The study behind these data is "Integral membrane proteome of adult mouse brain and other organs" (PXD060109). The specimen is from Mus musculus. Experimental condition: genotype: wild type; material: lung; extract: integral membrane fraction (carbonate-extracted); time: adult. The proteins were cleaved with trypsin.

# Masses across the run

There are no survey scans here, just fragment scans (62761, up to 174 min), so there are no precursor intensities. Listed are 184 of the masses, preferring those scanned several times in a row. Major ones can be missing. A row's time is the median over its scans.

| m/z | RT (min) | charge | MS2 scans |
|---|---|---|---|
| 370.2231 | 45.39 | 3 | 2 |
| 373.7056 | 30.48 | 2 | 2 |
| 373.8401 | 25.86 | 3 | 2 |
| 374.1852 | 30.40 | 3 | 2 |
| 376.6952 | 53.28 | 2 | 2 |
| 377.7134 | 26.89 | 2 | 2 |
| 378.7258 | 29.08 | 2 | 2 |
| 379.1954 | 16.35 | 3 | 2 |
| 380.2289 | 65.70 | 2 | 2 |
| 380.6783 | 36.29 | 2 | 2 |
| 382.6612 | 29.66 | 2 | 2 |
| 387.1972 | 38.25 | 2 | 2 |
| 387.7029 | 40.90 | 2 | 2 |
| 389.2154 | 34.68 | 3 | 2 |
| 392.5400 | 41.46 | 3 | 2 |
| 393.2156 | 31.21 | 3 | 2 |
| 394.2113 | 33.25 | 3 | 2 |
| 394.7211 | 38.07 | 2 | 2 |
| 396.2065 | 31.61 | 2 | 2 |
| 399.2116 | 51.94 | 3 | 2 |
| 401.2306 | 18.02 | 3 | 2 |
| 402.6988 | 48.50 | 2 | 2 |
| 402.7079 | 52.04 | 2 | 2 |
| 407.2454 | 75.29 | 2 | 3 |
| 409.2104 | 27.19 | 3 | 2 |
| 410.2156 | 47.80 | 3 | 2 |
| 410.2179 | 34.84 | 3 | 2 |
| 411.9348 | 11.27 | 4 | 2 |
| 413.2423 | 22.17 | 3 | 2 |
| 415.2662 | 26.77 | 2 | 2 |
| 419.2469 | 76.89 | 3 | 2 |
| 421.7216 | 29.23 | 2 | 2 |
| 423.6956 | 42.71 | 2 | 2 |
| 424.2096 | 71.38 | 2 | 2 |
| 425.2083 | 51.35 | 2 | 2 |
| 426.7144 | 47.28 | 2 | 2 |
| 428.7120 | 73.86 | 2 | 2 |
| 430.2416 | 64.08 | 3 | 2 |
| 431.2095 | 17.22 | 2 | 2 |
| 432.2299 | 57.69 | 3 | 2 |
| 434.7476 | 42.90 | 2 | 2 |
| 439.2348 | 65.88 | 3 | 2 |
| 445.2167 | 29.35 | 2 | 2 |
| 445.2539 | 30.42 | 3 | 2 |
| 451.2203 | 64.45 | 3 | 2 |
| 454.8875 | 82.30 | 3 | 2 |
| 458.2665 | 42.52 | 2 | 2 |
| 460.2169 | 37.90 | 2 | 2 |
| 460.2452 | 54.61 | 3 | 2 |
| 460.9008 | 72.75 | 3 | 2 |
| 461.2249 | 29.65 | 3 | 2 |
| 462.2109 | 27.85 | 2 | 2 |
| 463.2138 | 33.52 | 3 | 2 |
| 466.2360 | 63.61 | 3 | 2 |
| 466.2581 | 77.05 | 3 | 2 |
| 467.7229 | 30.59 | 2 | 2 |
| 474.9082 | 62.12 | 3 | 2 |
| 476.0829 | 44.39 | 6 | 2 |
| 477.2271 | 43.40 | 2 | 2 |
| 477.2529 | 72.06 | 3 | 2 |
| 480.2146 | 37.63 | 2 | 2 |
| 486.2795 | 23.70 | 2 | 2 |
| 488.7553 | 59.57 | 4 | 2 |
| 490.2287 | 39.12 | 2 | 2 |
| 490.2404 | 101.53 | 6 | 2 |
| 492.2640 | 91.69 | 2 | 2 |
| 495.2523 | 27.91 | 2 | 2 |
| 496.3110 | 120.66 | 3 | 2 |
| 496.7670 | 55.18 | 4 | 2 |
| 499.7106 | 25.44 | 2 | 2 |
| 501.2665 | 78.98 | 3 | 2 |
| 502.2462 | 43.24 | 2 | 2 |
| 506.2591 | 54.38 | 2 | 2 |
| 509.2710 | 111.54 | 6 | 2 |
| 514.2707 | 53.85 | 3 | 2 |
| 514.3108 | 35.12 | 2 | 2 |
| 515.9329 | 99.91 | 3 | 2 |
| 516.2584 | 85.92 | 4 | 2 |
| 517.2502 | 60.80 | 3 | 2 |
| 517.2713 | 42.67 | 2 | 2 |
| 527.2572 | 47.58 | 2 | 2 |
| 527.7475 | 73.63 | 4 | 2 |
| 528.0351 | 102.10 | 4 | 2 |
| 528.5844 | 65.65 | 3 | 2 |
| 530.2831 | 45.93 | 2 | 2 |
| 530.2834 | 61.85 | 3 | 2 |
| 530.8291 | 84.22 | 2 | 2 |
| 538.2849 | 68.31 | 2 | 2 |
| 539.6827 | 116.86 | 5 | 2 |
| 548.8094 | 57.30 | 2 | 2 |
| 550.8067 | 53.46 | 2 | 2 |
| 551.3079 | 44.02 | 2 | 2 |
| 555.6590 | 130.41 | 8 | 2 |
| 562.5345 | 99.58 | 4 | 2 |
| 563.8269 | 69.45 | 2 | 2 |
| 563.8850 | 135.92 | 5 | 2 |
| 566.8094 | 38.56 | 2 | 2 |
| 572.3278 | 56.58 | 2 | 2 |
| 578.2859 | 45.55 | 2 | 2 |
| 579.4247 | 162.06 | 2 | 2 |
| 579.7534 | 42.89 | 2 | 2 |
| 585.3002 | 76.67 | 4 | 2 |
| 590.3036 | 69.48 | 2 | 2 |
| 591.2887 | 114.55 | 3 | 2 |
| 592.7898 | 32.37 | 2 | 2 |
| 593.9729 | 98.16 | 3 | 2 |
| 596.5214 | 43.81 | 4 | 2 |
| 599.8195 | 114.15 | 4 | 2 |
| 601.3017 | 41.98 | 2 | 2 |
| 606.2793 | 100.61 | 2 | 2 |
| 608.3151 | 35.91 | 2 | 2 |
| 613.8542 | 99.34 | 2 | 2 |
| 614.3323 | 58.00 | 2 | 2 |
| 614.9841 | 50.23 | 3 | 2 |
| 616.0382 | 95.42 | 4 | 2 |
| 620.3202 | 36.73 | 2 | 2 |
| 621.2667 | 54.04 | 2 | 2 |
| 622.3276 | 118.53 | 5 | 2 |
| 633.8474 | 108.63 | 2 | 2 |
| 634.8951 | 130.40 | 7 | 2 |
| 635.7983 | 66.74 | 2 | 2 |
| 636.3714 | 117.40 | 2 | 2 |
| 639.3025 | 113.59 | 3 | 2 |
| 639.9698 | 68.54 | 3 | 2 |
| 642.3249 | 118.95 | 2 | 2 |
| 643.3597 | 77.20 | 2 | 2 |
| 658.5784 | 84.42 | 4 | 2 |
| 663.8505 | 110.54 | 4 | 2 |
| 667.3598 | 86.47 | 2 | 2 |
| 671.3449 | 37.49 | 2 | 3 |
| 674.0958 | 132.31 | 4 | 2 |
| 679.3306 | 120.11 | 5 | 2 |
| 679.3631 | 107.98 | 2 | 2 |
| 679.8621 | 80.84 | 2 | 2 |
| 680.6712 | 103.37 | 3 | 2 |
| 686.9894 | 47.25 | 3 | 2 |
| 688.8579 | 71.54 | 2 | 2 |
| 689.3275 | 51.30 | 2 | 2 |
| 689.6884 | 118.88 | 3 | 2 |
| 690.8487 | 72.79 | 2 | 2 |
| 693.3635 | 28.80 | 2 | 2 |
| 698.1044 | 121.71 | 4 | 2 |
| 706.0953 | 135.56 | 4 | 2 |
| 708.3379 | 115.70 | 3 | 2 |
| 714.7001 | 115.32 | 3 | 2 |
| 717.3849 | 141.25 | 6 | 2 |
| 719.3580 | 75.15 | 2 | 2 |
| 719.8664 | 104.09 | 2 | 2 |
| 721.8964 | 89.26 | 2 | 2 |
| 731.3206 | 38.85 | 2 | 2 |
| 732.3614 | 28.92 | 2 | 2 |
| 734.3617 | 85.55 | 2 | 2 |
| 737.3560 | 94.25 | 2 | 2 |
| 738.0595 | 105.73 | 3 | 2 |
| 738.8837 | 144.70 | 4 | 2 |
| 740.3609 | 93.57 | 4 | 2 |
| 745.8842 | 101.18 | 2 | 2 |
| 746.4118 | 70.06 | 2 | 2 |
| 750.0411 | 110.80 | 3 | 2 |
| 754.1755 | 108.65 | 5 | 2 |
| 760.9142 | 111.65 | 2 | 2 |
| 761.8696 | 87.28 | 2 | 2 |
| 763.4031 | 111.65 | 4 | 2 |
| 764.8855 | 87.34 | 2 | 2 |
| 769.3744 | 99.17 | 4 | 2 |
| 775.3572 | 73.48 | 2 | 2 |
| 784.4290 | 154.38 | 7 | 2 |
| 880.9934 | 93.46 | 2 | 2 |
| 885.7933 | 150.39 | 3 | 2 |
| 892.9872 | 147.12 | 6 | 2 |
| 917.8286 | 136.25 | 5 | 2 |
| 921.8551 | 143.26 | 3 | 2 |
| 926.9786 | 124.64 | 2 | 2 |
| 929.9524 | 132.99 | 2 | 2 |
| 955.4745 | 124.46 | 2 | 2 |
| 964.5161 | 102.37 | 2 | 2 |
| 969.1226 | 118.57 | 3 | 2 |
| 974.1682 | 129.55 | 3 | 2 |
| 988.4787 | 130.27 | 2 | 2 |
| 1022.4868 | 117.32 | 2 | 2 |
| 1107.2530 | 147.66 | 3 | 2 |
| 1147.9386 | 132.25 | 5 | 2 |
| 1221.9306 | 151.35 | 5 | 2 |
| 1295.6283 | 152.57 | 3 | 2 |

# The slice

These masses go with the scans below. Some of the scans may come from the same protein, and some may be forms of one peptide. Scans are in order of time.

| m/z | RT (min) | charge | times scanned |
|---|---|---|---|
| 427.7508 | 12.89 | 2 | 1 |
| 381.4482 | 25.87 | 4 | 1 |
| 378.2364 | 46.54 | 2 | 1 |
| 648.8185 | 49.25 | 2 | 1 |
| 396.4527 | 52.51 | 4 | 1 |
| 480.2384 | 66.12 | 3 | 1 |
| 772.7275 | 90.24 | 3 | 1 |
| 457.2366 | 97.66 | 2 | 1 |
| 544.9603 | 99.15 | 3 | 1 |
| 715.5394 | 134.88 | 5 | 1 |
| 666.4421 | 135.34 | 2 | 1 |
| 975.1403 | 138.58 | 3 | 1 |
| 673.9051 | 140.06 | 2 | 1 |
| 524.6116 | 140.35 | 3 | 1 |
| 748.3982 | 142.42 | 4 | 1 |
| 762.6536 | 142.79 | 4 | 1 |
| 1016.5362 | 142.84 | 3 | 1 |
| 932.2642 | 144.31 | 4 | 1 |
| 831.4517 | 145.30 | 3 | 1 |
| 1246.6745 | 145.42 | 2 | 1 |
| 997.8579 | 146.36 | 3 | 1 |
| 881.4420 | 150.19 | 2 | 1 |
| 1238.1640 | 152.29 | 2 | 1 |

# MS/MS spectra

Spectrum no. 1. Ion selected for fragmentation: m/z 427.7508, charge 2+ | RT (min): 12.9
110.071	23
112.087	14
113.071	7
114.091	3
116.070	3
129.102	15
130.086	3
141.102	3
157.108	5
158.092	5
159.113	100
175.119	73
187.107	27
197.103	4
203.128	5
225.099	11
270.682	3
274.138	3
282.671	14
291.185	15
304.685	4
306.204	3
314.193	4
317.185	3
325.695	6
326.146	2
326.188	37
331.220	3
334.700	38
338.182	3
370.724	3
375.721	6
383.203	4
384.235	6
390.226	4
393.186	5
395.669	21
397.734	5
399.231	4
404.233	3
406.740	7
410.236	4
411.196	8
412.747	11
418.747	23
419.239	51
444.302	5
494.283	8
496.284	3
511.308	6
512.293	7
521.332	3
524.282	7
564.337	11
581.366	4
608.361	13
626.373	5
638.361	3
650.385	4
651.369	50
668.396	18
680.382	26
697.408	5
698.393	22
Peak assignments: 110.071 (immonium H), 112.087 (immonium R-17), 157.108 (y(1)-18), 158.092 (y(1)-17), 159.113 (a(2)), 175.119 (y(1)), 187.107 (b(2)), 197.103 (int. SH-28), 225.099 (int. SH), 274.138 (b(3)), 282.671 (y(4)-17^2), 291.185 (y(4)^2), 314.193 (y(2)-17), 325.695 (y(5)-18^2), 326.188 (y(5)-17^2), 331.220 (y(2)), 334.700 (y(5)^2), 338.182 (int. SHL), 375.721 (y(6)-17^2), 383.203 (a(4)), 384.235 (y(6)^2), 393.186 (b(4)-18), 411.196 (b(4)), 418.747 (parent-18^2), 419.239 (parent-17^2), 444.302 (y(3)), 494.283 (int. SHLR), 496.284 (a(5)), 524.282 (b(5)), 564.337 (y(4)-17), 581.366 (y(4)), 650.385 (y(5)-18), 651.369 (y(5)-17), 668.396 (y(5)), 680.382 (b(6))
Best match: SVSHLRR
Estimated confidence: secure

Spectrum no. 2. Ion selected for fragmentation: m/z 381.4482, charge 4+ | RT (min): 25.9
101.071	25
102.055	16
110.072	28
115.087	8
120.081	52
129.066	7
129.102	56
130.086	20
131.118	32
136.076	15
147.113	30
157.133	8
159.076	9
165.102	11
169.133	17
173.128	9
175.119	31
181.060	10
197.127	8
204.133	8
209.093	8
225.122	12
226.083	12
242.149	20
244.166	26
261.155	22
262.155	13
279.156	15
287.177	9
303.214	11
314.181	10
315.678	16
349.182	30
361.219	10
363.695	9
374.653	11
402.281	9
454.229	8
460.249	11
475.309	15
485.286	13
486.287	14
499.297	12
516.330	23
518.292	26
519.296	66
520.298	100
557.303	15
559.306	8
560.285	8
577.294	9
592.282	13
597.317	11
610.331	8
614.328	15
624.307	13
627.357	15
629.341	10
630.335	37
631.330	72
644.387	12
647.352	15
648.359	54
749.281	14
Peak assignments: 101.071 (a(1)), 102.055 (immonium E), 110.072 (immonium H), 129.102 (y(1)-18), 130.086 (y(1)-17), 147.113 (y(1)), 226.083 (b(2)-17), 303.214 (y(2)), 314.181 (y(5)-17^2), 374.653 (b(6)-18^2), 402.281 (y(3)), 499.297 (y(4)-17), 516.330 (y(4)), 627.357 (y(5)-17), 644.387 (y(5)), 749.281 (b(6)-17)
Best match: QNQHEELQNVRK
Estimated confidence: probable

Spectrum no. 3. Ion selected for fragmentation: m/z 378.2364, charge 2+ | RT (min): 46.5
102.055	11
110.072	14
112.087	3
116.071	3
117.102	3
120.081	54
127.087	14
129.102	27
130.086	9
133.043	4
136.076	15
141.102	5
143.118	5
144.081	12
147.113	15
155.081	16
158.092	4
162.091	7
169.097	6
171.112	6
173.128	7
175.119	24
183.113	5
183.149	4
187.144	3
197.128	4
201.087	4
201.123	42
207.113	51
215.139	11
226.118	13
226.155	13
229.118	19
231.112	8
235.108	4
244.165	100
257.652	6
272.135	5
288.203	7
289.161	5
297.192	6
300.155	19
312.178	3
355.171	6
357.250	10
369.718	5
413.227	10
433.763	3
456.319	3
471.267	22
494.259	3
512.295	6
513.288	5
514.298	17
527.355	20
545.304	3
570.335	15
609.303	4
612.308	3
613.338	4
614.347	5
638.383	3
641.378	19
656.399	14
Peak assignments: 129.102 (y(1)-18), 130.086 (y(1)-17), 147.113 (y(1)), 201.123 (a(2)), 226.155 (y(2)-18), 229.118 (b(2)), 244.165 (y(2)), 300.155 (b(3)), 357.250 (y(3)), 456.319 (y(4)), 527.355 (y(5)), 656.399 (y(6))
Best match: VQ(deam)AVIPK
Estimated confidence: secure

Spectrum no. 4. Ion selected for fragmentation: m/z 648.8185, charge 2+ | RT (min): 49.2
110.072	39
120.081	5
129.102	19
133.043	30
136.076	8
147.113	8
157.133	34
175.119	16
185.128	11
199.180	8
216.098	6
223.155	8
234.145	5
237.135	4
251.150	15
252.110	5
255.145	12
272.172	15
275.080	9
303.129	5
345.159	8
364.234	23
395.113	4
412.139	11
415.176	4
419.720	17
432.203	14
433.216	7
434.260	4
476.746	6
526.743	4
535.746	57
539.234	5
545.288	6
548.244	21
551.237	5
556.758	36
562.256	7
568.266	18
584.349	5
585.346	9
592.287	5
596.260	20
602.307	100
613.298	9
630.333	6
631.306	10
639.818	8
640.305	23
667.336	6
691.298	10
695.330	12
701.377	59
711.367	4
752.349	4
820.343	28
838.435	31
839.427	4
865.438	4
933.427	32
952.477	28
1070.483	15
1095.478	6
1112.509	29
Peak assignments: 110.072 (immonium H), 133.043 (immonium C(cam)), 157.133 (a(2)), 175.119 (y(1)), 185.128 (b(2)), 237.135 (int. HV), 252.110 (int. NH), 255.145 (y(2)-17), 272.172 (y(2)), 275.080 (int. C(cam)N), 345.159 (b(3)), 412.139 (int. C(cam)NH), 415.176 (y(3)-17), 419.720 (y(7)^2), 432.203 (y(3)), 476.746 (y(8)^2), 545.288 (y(4)), 548.244 (y(9)-17^2), 556.758 (y(9)^2), 568.266 (a(5)), 596.260 (b(5)), 602.307 (y(5)), 613.298 (y(10)^2), 639.818 (parent-18^2), 640.305 (parent-17^2), 667.336 (a(6)), 695.330 (b(6)), 701.377 (y(6)), 752.349 (b(7)), 838.435 (y(7)), 865.438 (b(8)), 952.477 (y(8)), 1095.478 (y(9)-17), 1112.509 (y(9))
Best match: AIC(cam)NHVGLC(cam)PR
Estimated confidence: secure

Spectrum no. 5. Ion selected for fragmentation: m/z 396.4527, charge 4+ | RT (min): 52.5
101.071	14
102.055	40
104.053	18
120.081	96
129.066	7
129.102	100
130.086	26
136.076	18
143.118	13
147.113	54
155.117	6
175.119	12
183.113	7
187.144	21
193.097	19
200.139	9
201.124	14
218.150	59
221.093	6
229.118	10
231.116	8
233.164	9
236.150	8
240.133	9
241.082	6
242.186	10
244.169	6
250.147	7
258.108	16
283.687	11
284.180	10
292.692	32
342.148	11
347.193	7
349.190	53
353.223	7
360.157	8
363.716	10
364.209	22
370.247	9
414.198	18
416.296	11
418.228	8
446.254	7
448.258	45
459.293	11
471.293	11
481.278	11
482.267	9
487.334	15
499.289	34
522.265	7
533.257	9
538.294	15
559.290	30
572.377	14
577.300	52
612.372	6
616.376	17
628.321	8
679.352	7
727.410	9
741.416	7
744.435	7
Peak assignments: 101.071 (immonium Q), 102.055 (immonium E), 104.053 (immonium M), 120.081 (immonium F), 129.102 (y(1)-18), 130.086 (y(1)-17), 147.113 (y(1)), 200.139 (y(3)-17^2), 221.093 (a(2)), 244.169 (y(4)^2), 349.190 (a(3)), 360.157 (b(3)-17), 363.716 (y(6)-18^2), 364.209 (y(6)-17^2), 416.296 (y(3)), 446.254 (y(7)^2), 487.334 (y(4)), 616.376 (y(5)), 727.410 (y(6)-17), 744.435 (y(6))
Best match: M(ox)TKEDAFQEAIRK
Estimated confidence: secure

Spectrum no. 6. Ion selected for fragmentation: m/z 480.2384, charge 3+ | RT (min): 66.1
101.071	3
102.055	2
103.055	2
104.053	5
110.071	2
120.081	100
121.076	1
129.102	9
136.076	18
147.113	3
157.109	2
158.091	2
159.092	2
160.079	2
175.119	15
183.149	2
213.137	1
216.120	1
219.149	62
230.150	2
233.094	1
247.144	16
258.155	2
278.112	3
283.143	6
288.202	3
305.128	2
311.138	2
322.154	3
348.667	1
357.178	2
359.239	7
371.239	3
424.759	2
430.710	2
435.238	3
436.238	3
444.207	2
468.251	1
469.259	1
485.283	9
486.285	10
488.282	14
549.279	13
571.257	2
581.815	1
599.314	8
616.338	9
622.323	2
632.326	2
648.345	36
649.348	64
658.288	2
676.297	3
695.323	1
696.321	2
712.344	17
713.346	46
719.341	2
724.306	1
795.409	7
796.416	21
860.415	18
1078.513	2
Peak assignments: 101.071 (immonium Q), 102.055 (immonium E), 104.053 (immonium M), 120.081 (immonium F), 157.109 (y(1)-18), 158.091 (y(1)-17), 175.119 (y(1)), 233.094 (b(2)), 288.202 (y(2)), 359.239 (y(3)), 444.207 (int. KEDA), 488.282 (y(4)), 599.314 (y(5)-17), 616.338 (y(5)), 658.288 (b(6)-18), 676.297 (b(6)), 1078.513 (y(9))
Best match: MTKEDAFQEAIR
Estimated confidence: secure

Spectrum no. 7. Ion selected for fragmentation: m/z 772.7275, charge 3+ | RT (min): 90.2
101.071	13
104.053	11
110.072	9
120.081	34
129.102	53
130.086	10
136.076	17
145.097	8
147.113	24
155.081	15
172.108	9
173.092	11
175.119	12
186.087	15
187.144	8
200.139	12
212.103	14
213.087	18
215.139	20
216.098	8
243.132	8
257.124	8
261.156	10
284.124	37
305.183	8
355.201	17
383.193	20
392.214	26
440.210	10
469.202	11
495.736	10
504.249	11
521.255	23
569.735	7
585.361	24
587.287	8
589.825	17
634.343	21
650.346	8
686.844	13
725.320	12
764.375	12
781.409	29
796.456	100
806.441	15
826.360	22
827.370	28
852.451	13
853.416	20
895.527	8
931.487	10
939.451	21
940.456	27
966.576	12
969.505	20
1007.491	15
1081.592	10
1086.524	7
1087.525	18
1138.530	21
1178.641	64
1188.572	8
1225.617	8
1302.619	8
Peak assignments: 101.071 (immonium Q), 104.053 (immonium M), 129.102 (y(1)-18), 130.086 (y(1)-17), 147.113 (y(1)), 186.087 (b(2)), 257.124 (b(3)), 284.124 (int. PDA), 383.193 (int. PDAV), 469.202 (int. PEQN), 495.736 (b(10)-17^2), 504.249 (b(10)^2), 585.361 (y(5)), 589.825 (y(11)^2), 650.346 (int. PNPLLD), 796.456 (y(7)), 853.416 (b(8)), 895.527 (y(8)), 1007.491 (b(10)), 1081.592 (y(10)), 1138.530 (b(11)), 1178.641 (y(11))
Best match: GQAKPEQNPGMPDAVPNPLLDK
Estimated confidence: secure

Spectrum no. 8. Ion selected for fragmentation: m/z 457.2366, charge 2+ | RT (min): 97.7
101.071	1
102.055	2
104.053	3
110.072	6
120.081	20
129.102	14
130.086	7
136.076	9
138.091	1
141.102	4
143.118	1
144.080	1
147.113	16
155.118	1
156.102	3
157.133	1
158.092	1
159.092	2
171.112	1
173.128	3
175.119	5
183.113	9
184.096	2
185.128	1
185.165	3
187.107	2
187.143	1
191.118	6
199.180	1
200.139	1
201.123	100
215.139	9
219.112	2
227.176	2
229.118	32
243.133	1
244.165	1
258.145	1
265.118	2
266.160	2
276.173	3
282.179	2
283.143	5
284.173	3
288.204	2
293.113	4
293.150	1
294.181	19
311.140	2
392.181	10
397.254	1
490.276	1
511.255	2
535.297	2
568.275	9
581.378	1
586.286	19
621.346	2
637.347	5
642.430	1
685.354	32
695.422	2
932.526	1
Peak assignments: 102.055 (immonium E), 120.081 (immonium F), 129.102 (y(1)-18), 130.086 (y(1)-17), 136.076 (immonium Y), 147.113 (y(1)), 201.123 (a(2)), 229.118 (b(2)), 265.118 (int. EY-28), 276.173 (y(2)-18), 283.143 (int. YF-28), 293.113 (int. EY), 294.181 (y(2)), 311.140 (int. YF), 392.181 (int. VEY), 568.275 (y(4)-18), 586.286 (y(4)), 685.354 (y(5))
Best match: DLVEYFK
Estimated confidence: probable

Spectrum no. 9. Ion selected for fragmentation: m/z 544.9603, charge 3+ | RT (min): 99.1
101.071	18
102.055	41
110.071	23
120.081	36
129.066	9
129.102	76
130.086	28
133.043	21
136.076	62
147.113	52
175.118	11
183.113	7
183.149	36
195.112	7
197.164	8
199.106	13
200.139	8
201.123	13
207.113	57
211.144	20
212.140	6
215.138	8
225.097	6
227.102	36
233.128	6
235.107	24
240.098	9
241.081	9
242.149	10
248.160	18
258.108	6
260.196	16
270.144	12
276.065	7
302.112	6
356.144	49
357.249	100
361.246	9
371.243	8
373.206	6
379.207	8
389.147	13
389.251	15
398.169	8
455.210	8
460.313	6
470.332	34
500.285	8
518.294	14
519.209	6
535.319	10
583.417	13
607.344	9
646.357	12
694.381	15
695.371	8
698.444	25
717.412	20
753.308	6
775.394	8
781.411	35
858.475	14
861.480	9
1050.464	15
Peak assignments: 101.071 (immonium Q), 102.055 (immonium E), 120.081 (immonium F), 129.102 (y(1)-18), 130.086 (y(1)-17), 133.043 (immonium C(cam)), 147.113 (y(1)), 260.196 (y(2)), 357.249 (y(3)), 371.243 (b(3)-18), 389.147 (int. C(cam)DI), 389.251 (b(3)), 470.332 (y(4)), 500.285 (b(4)-18), 518.294 (b(4)), 583.417 (y(5)), 646.357 (b(5)), 698.444 (y(6)), 775.394 (b(6)), 858.475 (y(7)), 1050.464 (b(8))
Best match: KFLEQEC(cam)DILPLK
Estimated confidence: secure
Likely also present: SFYPEEVSSM(ox)VLTK (3+), giving 235.107 (b(2)), 248.160 (y(2)), 361.246 (y(3)), 398.169 (b(3)), 460.313 (y(4)), 607.344 (y(5)), 694.381 (y(6)), 753.308 (b(6)), 781.411 (y(7))

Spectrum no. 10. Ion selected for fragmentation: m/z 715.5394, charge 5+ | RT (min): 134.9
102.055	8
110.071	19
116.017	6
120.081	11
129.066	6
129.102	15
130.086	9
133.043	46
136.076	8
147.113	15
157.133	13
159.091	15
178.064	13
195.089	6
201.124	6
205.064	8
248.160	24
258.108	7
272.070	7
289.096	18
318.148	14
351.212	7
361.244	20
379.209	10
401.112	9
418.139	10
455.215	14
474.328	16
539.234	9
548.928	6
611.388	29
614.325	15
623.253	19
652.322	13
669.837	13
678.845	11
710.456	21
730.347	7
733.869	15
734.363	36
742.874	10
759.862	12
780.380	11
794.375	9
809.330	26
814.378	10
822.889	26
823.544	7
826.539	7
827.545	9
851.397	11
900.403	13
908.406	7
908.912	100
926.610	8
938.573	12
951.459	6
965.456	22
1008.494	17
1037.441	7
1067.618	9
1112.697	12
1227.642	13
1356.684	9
Peak assignments: 102.055 (immonium E), 110.071 (immonium H), 129.066 (int. AG), 129.102 (y(1)-18), 130.086 (y(1)-17), 133.043 (immonium C(cam)), 147.113 (y(1)), 157.133 (a(2)), 159.091 (immonium W), 195.089 (int. GH), 248.160 (y(2)), 258.108 (int. QE), 289.096 (int. C(cam)Q), 351.212 (a(4)), 361.244 (y(3)), 379.209 (b(4)), 418.139 (int. C(cam)QE), 455.215 (b(8)^2), 474.328 (y(4)), 539.234 (b(5)), 548.928 (y(13)^3), 611.388 (y(5)), 614.325 (y(10)^2), 652.322 (b(6)), 669.837 (y(11)-18^2), 678.845 (y(11)^2), 710.456 (y(6)), 730.347 (b(13)^2), 733.869 (y(12)-18^2), 734.363 (y(12)-17^2), 742.874 (y(12)^2), 780.380 (b(7)), 794.375 (b(15)^2), 814.378 (y(13)-17^2), 822.889 (y(13)^2), 823.544 (y(7)), 851.397 (b(16)^2), 900.403 (b(17)-17^2), 908.912 (b(17)^2), 938.573 (y(8)), 965.456 (b(18)^2), 1008.494 (b(9)), 1067.618 (y(9)), 1227.642 (y(10)), 1356.684 (y(11))
Best match: ALGHC(cam)LQEVWGHAGANDLC(cam)QEC(cam)EDIVHLLTK
Estimated confidence: secure

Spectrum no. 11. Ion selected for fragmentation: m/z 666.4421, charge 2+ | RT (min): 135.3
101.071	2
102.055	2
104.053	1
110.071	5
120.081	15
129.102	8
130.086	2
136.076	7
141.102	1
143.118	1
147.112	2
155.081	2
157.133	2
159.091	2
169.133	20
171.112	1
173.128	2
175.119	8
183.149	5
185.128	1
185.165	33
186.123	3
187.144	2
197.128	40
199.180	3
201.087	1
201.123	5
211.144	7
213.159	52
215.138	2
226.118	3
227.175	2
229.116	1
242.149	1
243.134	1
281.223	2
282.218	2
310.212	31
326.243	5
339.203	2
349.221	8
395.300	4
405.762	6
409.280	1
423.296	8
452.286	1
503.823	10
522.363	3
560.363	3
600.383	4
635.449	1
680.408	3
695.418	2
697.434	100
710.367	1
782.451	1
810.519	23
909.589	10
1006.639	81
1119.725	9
Peak assignments: 155.081 (int. PG), 157.133 (int. AL-28), 169.133 (int. PV-28), 175.119 (y(1)), 183.149 (int. LP-28), 185.128 (int. AL), 185.165 (a(2)), 197.128 (int. PV), 199.180 (int. LL-28), 211.144 (int. LP), 213.159 (b(2)), 226.118 (int. PGA), 227.175 (int. LL), 242.149 (int. GAL), 310.212 (int. VLP), 326.243 (b(3)), 339.203 (int. LPGA), 349.221 (y(7)^2), 395.300 (a(4)), 405.762 (y(8)^2), 409.280 (int. VLPV), 423.296 (b(4)), 452.286 (int. PGALL), 503.823 (y(10)^2), 522.363 (b(5)), 560.363 (y(11)^2), 600.383 (y(6)), 635.449 (b(6)), 680.408 (y(7)-17), 697.434 (y(7)), 810.519 (y(8)), 909.589 (y(9)), 1006.639 (y(10)), 1119.725 (y(11))
Best match: LVLPVLPGALLAR
Estimated confidence: secure

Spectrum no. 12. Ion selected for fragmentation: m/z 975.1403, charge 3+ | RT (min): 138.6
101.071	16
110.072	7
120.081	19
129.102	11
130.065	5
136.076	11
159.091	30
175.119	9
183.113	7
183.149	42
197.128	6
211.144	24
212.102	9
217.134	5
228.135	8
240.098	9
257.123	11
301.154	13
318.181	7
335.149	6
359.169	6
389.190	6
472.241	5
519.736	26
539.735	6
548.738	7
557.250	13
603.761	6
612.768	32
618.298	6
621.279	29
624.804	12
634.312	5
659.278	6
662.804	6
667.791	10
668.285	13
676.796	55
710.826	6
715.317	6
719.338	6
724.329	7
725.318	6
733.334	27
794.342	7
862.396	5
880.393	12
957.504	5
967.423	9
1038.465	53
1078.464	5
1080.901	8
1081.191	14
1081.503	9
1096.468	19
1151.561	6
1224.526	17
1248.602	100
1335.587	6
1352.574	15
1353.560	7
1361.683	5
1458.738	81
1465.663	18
Peak assignments: 101.071 (immonium Q), 110.072 (immonium H), 120.081 (immonium F), 159.091 (immonium W), 175.119 (y(1)), 183.149 (int. LP-28), 211.144 (int. LP), 257.123 (int. QQ), 335.149 (y(2)), 389.190 (b(4)), 519.736 (y(7)^2), 539.735 (b(10)-18^2), 548.738 (b(10)^2), 603.761 (b(11)-18^2), 612.768 (b(11)^2), 618.298 (b(6)), 624.804 (y(9)^2), 634.312 (y(4)), 667.791 (b(12)-18^2), 668.285 (b(12)-17^2), 676.796 (b(12)^2), 715.317 (b(7)-18), 724.329 (b(13)-18^2), 794.342 (y(5)), 880.393 (b(8)), 967.423 (b(9)), 1038.465 (y(7)), 1078.464 (b(10)-18), 1096.468 (b(10)), 1224.526 (b(11)), 1248.602 (y(9)), 1352.574 (b(12)), 1361.683 (y(10)), 1458.738 (y(11)), 1465.663 (b(13))
Best match: PGPHTQDFSEQQLPIPLPFC(cam)WLC(cam)R
Estimated confidence: secure

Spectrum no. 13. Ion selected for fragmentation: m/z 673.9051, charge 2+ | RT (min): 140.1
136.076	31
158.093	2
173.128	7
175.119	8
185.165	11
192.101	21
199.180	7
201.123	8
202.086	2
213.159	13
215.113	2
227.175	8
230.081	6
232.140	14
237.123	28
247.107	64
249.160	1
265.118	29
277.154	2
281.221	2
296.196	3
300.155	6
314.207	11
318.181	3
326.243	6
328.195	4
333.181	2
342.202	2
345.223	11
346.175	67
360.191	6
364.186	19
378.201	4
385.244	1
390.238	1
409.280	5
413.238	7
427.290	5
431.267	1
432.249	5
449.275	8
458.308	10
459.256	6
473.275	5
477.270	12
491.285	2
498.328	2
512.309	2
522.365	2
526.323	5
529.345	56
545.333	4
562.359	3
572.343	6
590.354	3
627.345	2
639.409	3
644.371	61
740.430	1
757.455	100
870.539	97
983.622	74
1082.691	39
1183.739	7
Peak assignments: 136.076 (immonium Y), 158.093 (y(1)-17), 173.128 (int. TV-28), 175.119 (y(1)), 185.165 (int. VL-28), 199.180 (int. LL-28), 201.123 (int. TV), 213.159 (int. VL), 215.113 (y(2)-17), 227.175 (int. LL), 232.140 (y(2)), 237.123 (a(2)), 247.107 (b(2)-18), 265.118 (b(2)), 296.196 (int. TVL-18), 300.155 (int. LDA), 314.207 (int. TVL), 326.243 (int. VLL), 328.195 (y(3)-17), 342.202 (int. LLD), 345.223 (y(3)), 346.175 (b(3)-18), 364.186 (b(3)), 413.238 (int. LLDA), 427.290 (int. TVLL), 449.275 (a(4)), 458.308 (y(4)), 459.256 (b(4)-18), 477.270 (b(4)), 529.345 (y(5)), 562.359 (a(5)), 572.343 (b(5)-18), 590.354 (b(5)), 627.345 (y(6)-17), 644.371 (y(6)), 740.430 (y(7)-17), 757.455 (y(7)), 870.539 (y(8)), 983.622 (y(9)), 1082.691 (y(10)), 1183.739 (y(11))
Best match: YTVLLLDALLGR
Estimated confidence: secure

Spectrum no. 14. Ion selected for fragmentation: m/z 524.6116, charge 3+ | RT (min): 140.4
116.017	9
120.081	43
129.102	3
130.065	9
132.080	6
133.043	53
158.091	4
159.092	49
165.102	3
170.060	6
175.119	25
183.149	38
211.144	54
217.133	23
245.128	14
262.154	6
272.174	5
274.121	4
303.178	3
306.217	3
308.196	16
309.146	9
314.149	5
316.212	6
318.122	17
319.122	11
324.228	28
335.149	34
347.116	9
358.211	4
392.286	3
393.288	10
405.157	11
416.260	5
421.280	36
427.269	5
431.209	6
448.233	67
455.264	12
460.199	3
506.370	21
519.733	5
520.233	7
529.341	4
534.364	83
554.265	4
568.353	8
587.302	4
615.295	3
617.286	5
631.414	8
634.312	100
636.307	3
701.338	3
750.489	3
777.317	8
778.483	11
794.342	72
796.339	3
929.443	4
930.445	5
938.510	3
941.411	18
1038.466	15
Compared with scan 12, this peptide measures about 1351.59 Da lighter. Recurring here: scan 12's y(1), y(2), y(4), y(5), y(7) and y(7)^2.
Peak assignments: 120.081 (immonium F), 133.043 (immonium C(cam)), 158.091 (y(1)-17), 159.092 (immonium W), 175.119 (y(1)), 183.149 (a(2)), 211.144 (b(2)), 217.133 (int. PF-28), 245.128 (int. PF), 274.121 (int. LC(cam)), 306.217 (b(3)-18), 308.196 (int. PIP), 309.146 (y(4)-17^2), 318.122 (y(2)-17), 319.122 (int. C(cam)W-28), 324.228 (b(3)), 335.149 (y(2)), 347.116 (int. C(cam)W), 358.211 (int. LPF), 393.288 (a(4)), 405.157 (int. PFC(cam)), 421.280 (b(4)), 431.209 (y(3)-17), 448.233 (y(3)), 455.264 (int. PLPF), 460.199 (int. C(cam)WL), 506.370 (a(5)), 519.733 (y(7)^2), 534.364 (b(5)), 615.295 (int. PLPFC(cam)), 617.286 (y(4)-17), 631.414 (b(6)), 634.312 (y(4)), 750.489 (a(7)), 777.317 (y(5)-17), 778.483 (b(7)), 794.342 (y(5)), 938.510 (b(8)), 941.411 (y(6)), 1038.466 (y(7))
Best match: LPIPLPFC(cam)WLC(cam)R
Estimated confidence: probable

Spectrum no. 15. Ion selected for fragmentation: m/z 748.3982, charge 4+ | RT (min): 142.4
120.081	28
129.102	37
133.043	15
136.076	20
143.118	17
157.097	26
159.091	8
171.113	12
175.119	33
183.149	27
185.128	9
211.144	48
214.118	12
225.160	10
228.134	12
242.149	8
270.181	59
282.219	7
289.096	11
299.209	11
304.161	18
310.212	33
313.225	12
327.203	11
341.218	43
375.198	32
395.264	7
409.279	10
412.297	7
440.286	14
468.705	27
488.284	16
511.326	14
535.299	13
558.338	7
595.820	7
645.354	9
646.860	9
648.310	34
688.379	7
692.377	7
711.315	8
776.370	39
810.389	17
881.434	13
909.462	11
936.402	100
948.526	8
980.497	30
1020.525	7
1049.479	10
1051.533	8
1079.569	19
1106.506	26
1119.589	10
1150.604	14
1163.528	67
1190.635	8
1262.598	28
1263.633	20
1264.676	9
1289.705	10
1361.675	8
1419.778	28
Peak assignments: 129.102 (a(2)), 133.043 (immonium C(cam)), 143.118 (int. AV-28), 157.097 (b(2)), 171.113 (int. AV), 175.119 (y(1)), 183.149 (int. PL-28), 185.128 (int. LA), 211.144 (int. PL), 214.118 (int. VGG), 228.134 (int. QV), 242.149 (int. AVA), 270.181 (b(3)), 289.096 (int. C(cam)Q), 304.161 (y(2)), 310.212 (int. VPL), 313.225 (a(4)), 327.203 (int. VGGI), 341.218 (b(4)), 375.198 (y(3)), 409.279 (int. VVPL), 440.286 (b(5)), 468.705 (y(7)^2), 488.284 (y(4)), 511.326 (b(6)), 648.310 (y(5)), 776.370 (y(6)), 936.402 (y(7)), 1049.479 (y(8)), 1106.506 (y(9)), 1163.528 (y(10)), 1262.598 (y(11)), 1361.675 (y(12)), 1419.778 (b(14))
Best match: GVLAVAVSQVC(cam)HVVPLVVGGIC(cam)QC(cam)LAER
Estimated confidence: secure

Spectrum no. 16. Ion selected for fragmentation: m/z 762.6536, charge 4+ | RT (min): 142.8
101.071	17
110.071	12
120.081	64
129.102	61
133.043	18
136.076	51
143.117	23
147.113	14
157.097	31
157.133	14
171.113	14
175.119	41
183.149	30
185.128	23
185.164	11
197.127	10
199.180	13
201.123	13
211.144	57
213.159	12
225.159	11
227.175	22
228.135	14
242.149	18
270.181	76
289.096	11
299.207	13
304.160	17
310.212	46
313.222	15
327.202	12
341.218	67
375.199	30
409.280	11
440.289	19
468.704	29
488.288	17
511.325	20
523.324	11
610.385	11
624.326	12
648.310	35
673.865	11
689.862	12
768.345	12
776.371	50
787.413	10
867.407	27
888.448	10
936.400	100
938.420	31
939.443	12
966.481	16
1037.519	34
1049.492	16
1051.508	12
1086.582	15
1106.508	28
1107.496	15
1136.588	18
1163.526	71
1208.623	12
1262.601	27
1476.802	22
Peak assignments: no assignments
Best match: no confident match

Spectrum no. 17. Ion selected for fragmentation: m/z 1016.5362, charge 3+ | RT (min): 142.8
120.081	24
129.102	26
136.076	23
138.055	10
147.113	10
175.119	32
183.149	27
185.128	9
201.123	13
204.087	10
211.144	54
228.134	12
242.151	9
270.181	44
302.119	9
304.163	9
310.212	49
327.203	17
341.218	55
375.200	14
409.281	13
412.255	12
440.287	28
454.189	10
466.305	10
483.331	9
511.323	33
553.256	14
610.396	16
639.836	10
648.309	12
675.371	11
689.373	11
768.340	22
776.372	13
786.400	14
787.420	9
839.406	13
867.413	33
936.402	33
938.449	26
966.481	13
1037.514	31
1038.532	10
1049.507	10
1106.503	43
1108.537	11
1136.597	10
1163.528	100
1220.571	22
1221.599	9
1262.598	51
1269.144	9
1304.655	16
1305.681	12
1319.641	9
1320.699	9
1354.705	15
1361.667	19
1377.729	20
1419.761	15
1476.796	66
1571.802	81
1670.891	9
Against scan 15, the neutral mass is about 57.02 Da heavier. Shared peaks include that scan's y(3), y(5), y(6), y(7), y(9), y(10), y(11) and y(12). Moved by the same mass: that scan's b(14) to 1476.796.
Peak assignments: 129.102 (a(2)), 175.119 (y(1)), 183.149 (int. PL-28), 185.128 (int. LA), 211.144 (int. PL), 228.134 (int. QV), 242.151 (int. AVA), 270.181 (b(3)), 304.163 (y(2)), 310.212 (int. VPL), 327.203 (int. VGGI), 341.218 (b(4)), 375.200 (y(3)), 409.281 (int. VVPL), 440.287 (b(5)), 454.189 (int. VC(cam)H(cam)), 466.305 (int. PLVVG), 483.331 (a(6)), 511.323 (b(6)), 553.256 (int. VC(cam)H(cam)V), 610.396 (b(7)), 639.836 (b(12)^2), 648.309 (y(5)), 689.373 (b(13)^2), 776.372 (y(6)), 786.400 (y(14)^2), 787.420 (b(15)^2), 936.402 (y(7)), 1106.503 (y(9)), 1163.528 (y(10)), 1262.598 (y(11)), 1269.144 (y(22)^2), 1304.655 (y(23)^2), 1361.667 (y(12)), 1377.729 (b(13)), 1476.796 (b(14)), 1571.802 (y(14))
Best match: GVLAVAVSQVC(cam)H(cam)VVPLVVGGIC(cam)QC(cam)LAER
Estimated confidence: favoured

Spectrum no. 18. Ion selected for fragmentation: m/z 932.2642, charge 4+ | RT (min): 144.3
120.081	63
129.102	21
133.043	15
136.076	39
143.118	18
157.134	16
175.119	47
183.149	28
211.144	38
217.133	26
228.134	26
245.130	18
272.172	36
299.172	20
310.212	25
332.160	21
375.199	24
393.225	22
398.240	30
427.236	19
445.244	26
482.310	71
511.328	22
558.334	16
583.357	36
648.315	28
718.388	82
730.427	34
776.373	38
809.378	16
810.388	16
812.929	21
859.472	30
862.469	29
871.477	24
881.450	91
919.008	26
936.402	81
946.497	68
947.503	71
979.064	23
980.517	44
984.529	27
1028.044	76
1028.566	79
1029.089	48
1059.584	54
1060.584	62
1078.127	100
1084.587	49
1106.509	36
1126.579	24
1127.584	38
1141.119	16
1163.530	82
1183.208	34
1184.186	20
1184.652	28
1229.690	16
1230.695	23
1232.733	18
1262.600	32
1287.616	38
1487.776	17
Against scan 15, this peptide measures about 735.46 Da heavier. Shared peaks include that scan's y(1), y(3), y(5), y(6), y(7), y(9), y(10) and y(11).
Peak assignments: 133.043 (immonium C(cam)), 175.119 (y(1)), 228.134 (b(2)), 299.172 (b(3)), 310.212 (int. VIP), 375.199 (y(3)), 398.240 (b(4)), 511.328 (b(5)), 648.315 (y(5)), 776.373 (y(6)), 936.402 (y(7)), 979.064 (b(19)^2), 1078.127 (b(21)^2), 1106.509 (y(9)), 1163.530 (y(10)), 1184.652 (b(34)^3), 1232.733 (b(24)^2), 1262.600 (y(11))
Best match: VQAVIPKGVLAVAVSQVC(cam)HVVPLVVGGIC(cam)QC(cam)LAER
Estimated confidence: probable
Likely also present: YFAGNLASGGAAGATSLC(cam)FVYPLDFAR (3+), giving 393.225 (y(3)), 718.388 (y(6)), 881.450 (y(7)), 980.517 (y(8)), 1127.584 (y(9)), 1287.616 (y(10))

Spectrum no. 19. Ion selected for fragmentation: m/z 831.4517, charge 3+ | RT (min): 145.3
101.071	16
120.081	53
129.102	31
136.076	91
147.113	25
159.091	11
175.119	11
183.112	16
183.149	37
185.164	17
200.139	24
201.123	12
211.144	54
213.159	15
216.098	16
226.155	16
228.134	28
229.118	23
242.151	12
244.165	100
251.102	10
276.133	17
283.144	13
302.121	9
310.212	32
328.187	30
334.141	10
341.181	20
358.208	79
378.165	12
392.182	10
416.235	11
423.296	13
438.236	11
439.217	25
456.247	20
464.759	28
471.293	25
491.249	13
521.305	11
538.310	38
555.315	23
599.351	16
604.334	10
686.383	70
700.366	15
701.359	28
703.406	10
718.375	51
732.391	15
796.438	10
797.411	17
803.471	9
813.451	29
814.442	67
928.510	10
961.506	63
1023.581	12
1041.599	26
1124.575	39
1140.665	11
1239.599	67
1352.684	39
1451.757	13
Peak assignments: 101.071 (a(1)), 120.081 (immonium F), 129.102 (y(1)-18), 136.076 (immonium Y), 147.113 (y(1)), 183.149 (int. LP-28), 185.164 (int. VL-28), 200.139 (a(2)), 201.123 (int. LD-28), 211.144 (int. LP), 213.159 (int. VL), 216.098 (int. QS), 226.155 (y(2)-18), 228.134 (b(2)), 229.118 (int. LD), 242.151 (int. QI), 244.165 (y(2)), 276.133 (int. FQ), 310.212 (int. PLV), 328.187 (int. VLD), 341.181 (y(3)-17), 358.208 (y(3)), 378.165 (int. DVY), 392.182 (int. IDY), 423.296 (int. LPLV), 438.236 (b(4)-18), 439.217 (b(4)-17), 456.247 (b(4)), 471.293 (y(4)), 491.249 (int. LDVY), 555.315 (b(5)), 599.351 (y(5)), 686.383 (y(6)), 700.366 (b(6)-18), 718.375 (b(6)), 796.438 (y(7)-18), 797.411 (y(7)-17), 813.451 (b(7)-18), 814.442 (y(7)), 928.510 (b(8)), 961.506 (y(8)), 1023.581 (b(9)-18), 1041.599 (b(9)), 1124.575 (y(9)), 1140.665 (b(10)), 1239.599 (y(10)), 1352.684 (y(11)), 1451.757 (y(12))
Best match: QVLDVYLPLVIDYFQSQINPK
Estimated confidence: secure

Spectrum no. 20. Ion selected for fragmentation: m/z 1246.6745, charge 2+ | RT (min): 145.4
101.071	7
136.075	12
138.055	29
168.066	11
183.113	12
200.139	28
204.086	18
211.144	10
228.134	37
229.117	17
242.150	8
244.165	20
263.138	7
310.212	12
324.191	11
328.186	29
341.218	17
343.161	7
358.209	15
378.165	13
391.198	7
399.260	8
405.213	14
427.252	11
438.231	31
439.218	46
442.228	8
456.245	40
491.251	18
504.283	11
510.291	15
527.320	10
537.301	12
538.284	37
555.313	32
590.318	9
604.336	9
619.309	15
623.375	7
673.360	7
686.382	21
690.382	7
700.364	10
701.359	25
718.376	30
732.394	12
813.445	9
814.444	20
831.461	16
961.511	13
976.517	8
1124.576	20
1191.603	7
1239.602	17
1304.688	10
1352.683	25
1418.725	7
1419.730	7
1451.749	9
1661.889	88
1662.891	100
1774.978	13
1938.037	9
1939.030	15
Same neutral mass as scan 19, at another charge and at about the same time. Shared peaks include that scan's y(3), y(6), y(7), y(8), y(9), y(10), y(11) and y(12).
Peak assignments: 101.071 (a(1)), 136.075 (immonium Y), 200.139 (a(2)), 211.144 (int. LP), 228.134 (b(2)), 229.117 (int. LD), 242.150 (int. QI), 244.165 (y(2)), 263.138 (int. VY), 310.212 (int. PLV), 324.191 (b(3)-17), 328.186 (int. VLD), 341.218 (b(3)), 358.209 (y(3)), 378.165 (int. DVY), 427.252 (int. VLDV), 438.231 (b(4)-18), 439.218 (b(4)-17), 456.245 (b(4)), 491.251 (int. LDVY), 527.320 (a(5)), 537.301 (b(5)-18), 538.284 (b(5)-17), 555.313 (b(5)), 686.382 (y(6)), 690.382 (a(6)), 700.364 (b(6)-18), 718.376 (b(6)), 813.445 (b(7)-18), 814.444 (y(7)), 831.461 (b(7)), 961.511 (y(8)), 1124.576 (y(9)), 1239.602 (y(10)), 1352.683 (y(11)), 1451.749 (y(12)), 1661.889 (y(14)), 1662.891 (y(14)+i), 1774.978 (y(15)), 1938.037 (y(16)), 1939.030 (y(16)+i)
Best match: QVLDVYLPLVIDYFQSQINPK
Estimated confidence: secure

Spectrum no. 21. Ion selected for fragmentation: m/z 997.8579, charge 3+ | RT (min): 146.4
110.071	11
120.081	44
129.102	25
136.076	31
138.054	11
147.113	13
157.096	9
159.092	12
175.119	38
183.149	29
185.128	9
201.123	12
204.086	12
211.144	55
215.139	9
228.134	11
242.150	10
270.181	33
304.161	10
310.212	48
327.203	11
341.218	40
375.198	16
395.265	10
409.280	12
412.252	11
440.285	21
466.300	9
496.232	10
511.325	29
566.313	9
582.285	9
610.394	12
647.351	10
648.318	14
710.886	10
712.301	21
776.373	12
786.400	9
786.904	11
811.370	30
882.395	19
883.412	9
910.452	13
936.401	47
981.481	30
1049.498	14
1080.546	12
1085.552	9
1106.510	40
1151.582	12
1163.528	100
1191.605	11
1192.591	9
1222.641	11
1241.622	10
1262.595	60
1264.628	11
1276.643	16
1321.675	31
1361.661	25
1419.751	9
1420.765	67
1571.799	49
Compared with scan 15, this peptide measures about 0.99 Da heavier. The peaks in common include that scan's y(5), y(6), y(7), y(8), y(9), y(10), y(11) and y(12). Moved by the same mass: scan 15's b(14) to 1420.765.
Peak assignments: 110.071 (immonium H), 129.102 (a(2)), 157.096 (b(2)), 175.119 (y(1)), 183.149 (int. PL-28), 185.128 (int. LA), 211.144 (int. PL), 228.134 (int. GGI), 242.150 (int. AVA), 270.181 (b(3)), 304.161 (y(2)), 310.212 (int. VPL), 327.203 (int. VGGI), 341.218 (b(4)), 375.198 (y(3)), 409.280 (int. VVPL), 440.285 (b(5)), 466.300 (int. PLVVG), 496.232 (int. VC(cam)HV), 511.325 (b(6)), 610.394 (b(7)), 648.318 (y(5)), 710.886 (b(14)^2), 776.373 (y(6)), 786.400 (y(14)^2), 786.904 (y(14)^2+i), 936.401 (y(7)), 1049.498 (y(8)), 1085.552 (b(11)), 1106.510 (y(9)), 1163.528 (y(10)), 1191.605 (y(21)^2), 1222.641 (b(12)), 1262.595 (y(11)), 1276.643 (y(23)^2), 1321.675 (b(13)), 1361.661 (y(12)), 1420.765 (b(14)), 1571.799 (y(14))
Best match: GVLAVAVSQ(deam)VC(cam)HVVPLVVGGIC(cam)QC(cam)LAER
Estimated confidence: probable

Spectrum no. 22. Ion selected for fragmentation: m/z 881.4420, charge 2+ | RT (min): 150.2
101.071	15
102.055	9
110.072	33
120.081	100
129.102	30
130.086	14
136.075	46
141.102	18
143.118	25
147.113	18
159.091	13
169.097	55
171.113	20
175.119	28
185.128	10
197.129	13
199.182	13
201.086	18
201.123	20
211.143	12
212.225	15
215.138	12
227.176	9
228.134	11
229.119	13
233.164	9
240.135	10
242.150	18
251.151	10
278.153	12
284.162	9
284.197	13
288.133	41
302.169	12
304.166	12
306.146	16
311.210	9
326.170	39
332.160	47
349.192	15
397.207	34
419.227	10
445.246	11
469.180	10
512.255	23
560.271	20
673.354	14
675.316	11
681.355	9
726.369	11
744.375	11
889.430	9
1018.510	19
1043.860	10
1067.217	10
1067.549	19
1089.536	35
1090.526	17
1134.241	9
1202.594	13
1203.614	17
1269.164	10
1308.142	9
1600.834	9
Peak assignments: 102.055 (immonium E), 129.102 (y(1)-18), 130.086 (y(1)-17), 136.075 (immonium Y), 147.113 (y(1)), 201.123 (a(2)), 229.119 (b(2)), 278.153 (y(2)), 326.170 (b(3)), 332.160 (y(3)-17), 349.192 (y(3)), 397.207 (b(4)), 419.227 (int. AYLA), 445.246 (int. IPAY), 512.255 (y(4)), 560.271 (b(5)), 673.354 (b(6)), 675.316 (y(5)), 726.369 (b(7)-18), 1018.510 (y(8)), 1089.536 (y(9)), 1202.594 (y(10))
Best match: (fo)-SIPAYLAETLYYAMK
Estimated confidence: probable

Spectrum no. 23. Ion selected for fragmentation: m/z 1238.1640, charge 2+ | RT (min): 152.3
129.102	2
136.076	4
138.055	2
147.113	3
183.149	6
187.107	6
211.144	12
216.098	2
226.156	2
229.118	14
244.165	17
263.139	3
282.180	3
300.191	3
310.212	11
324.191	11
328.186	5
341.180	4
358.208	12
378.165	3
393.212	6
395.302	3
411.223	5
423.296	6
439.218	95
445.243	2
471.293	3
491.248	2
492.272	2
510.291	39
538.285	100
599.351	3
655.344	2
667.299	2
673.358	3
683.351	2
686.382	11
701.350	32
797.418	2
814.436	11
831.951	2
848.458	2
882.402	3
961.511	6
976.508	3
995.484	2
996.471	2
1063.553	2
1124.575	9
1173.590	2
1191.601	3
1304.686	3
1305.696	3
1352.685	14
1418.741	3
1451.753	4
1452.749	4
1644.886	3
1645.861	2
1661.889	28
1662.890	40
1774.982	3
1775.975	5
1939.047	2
Against scan 19, the neutral mass is about 17.02 Da lighter. The peaks in common include that scan's y(3), y(4), y(5), y(6), y(8), y(9), y(11) and y(12). Shifted by that mass: that scan's b(4) to 439.218, b(5) to 538.285, b(6) to 701.350.
Peak assignments: 129.102 (y(1)-18), 136.076 (immonium Y), 147.113 (y(1)), 183.149 (int. LP-28), 211.144 (int. LP), 216.098 (int. QS), 226.156 (y(2)-18), 229.118 (int. LD), 244.165 (y(2)), 263.139 (int. VY), 310.212 (int. PLV), 324.191 (b(3)), 328.186 (int. VLD), 341.180 (y(3)-17), 358.208 (y(3)), 378.165 (int. DVY), 411.223 (a(4)), 423.296 (int. LPLV), 439.218 (b(4)), 471.293 (y(4)), 491.248 (int. LDVY), 510.291 (a(5)), 538.285 (b(5)), 599.351 (y(5)), 673.358 (a(6)), 686.382 (y(6)), 701.350 (b(6)), 814.436 (b(7)), 961.511 (y(8)), 1124.575 (y(9)), 1352.685 (y(11)), 1451.753 (y(12)), 1452.749 (y(12)+i), 1661.889 (b(14)), 1662.890 (b(14)+i), 1774.982 (y(15)), 1775.975 (y(15)+i)
Best match: (pyro)-QVLDVYLPLVIDYFQSQINPK
Estimated confidence: secure

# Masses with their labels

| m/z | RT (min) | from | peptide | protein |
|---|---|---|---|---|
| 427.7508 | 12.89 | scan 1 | SVSHLRR | Anxa5 |
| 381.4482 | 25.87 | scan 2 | QNQHEELQNVRK | Atl2 |
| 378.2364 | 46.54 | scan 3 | VQ(deam)AVIPK | Sftpb |
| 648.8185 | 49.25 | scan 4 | AIC(cam)NHVGLC(cam)PR | Sftpb |
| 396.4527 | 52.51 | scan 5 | M(ox)TKEDAFQEAIRK | Sftpb |
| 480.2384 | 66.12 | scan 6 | MTKEDAFQEAIR | Sftpb |
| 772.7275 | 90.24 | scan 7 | GQAKPEQNPGMPDAVPNPLLDK | Sftpb |
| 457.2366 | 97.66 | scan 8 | DLVEYFK | Atl2 |
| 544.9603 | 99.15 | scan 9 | KFLEQEC(cam)DILPLK | Sftpb |
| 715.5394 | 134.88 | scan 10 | ALGHC(cam)LQEVWGHAGANDLC(cam)QEC(cam)EDIVHLLTK | Sftpb |
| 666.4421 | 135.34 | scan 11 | LVLPVLPGALLAR | Sftpb |
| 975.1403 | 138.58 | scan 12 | PGPHTQDFSEQQLPIPLPFC(cam)WLC(cam)R | Sftpb |
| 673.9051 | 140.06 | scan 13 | YTVLLLDALLGR | Sftpb |
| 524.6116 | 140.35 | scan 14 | LPIPLPFC(cam)WLC(cam)R | Sftpb |
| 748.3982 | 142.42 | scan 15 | GVLAVAVSQVC(cam)HVVPLVVGGIC(cam)QC(cam)LAER | Sftpb |
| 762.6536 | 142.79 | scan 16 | unknown | - |
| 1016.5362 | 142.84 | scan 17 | GVLAVAVSQVC(cam)H(cam)VVPLVVGGIC(cam)QC(cam)LAER (uncertain) | Sftpb, if the peptide is right |
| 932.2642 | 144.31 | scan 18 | VQAVIPKGVLAVAVSQVC(cam)HVVPLVVGGIC(cam)QC(cam)LAER | Sftpb |
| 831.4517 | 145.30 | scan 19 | QVLDVYLPLVIDYFQSQINPK | Sftpb |
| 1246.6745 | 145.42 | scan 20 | QVLDVYLPLVIDYFQSQINPK | Sftpb |
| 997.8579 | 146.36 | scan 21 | GVLAVAVSQ(deam)VC(cam)HVVPLVVGGIC(cam)QC(cam)LAER | Sftpb |
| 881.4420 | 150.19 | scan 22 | (fo)-SIPAYLAETLYYAMK | Anxa5 |
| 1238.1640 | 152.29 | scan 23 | (pyro)-QVLDVYLPLVIDYFQSQINPK | Sftpb |

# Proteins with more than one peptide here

- Scans 1 and 22: 2 peptides of Annexin A5 (Anxa5, P48036). These scans cover residues 200-206 and 244-258 of its 319 residues.
- Scans 2 and 8: 2 peptides of Atlastin-2 (Atl2, Q6PA06). These scans cover residues 271-282 and 351-357 of its 583 residues.
- Scans 3, 4, 5, 6, 7, 9, 10, 11, 12, 13, 14, 15, 18, 19, 20, 21 and 23: 14 peptides of Pulmonary surfactant-associated protein B (Sftpb, P50405). These scans cover residues 50-105, 113-203 and 209-255 of its 377 residues. Scan 17 may belong here too.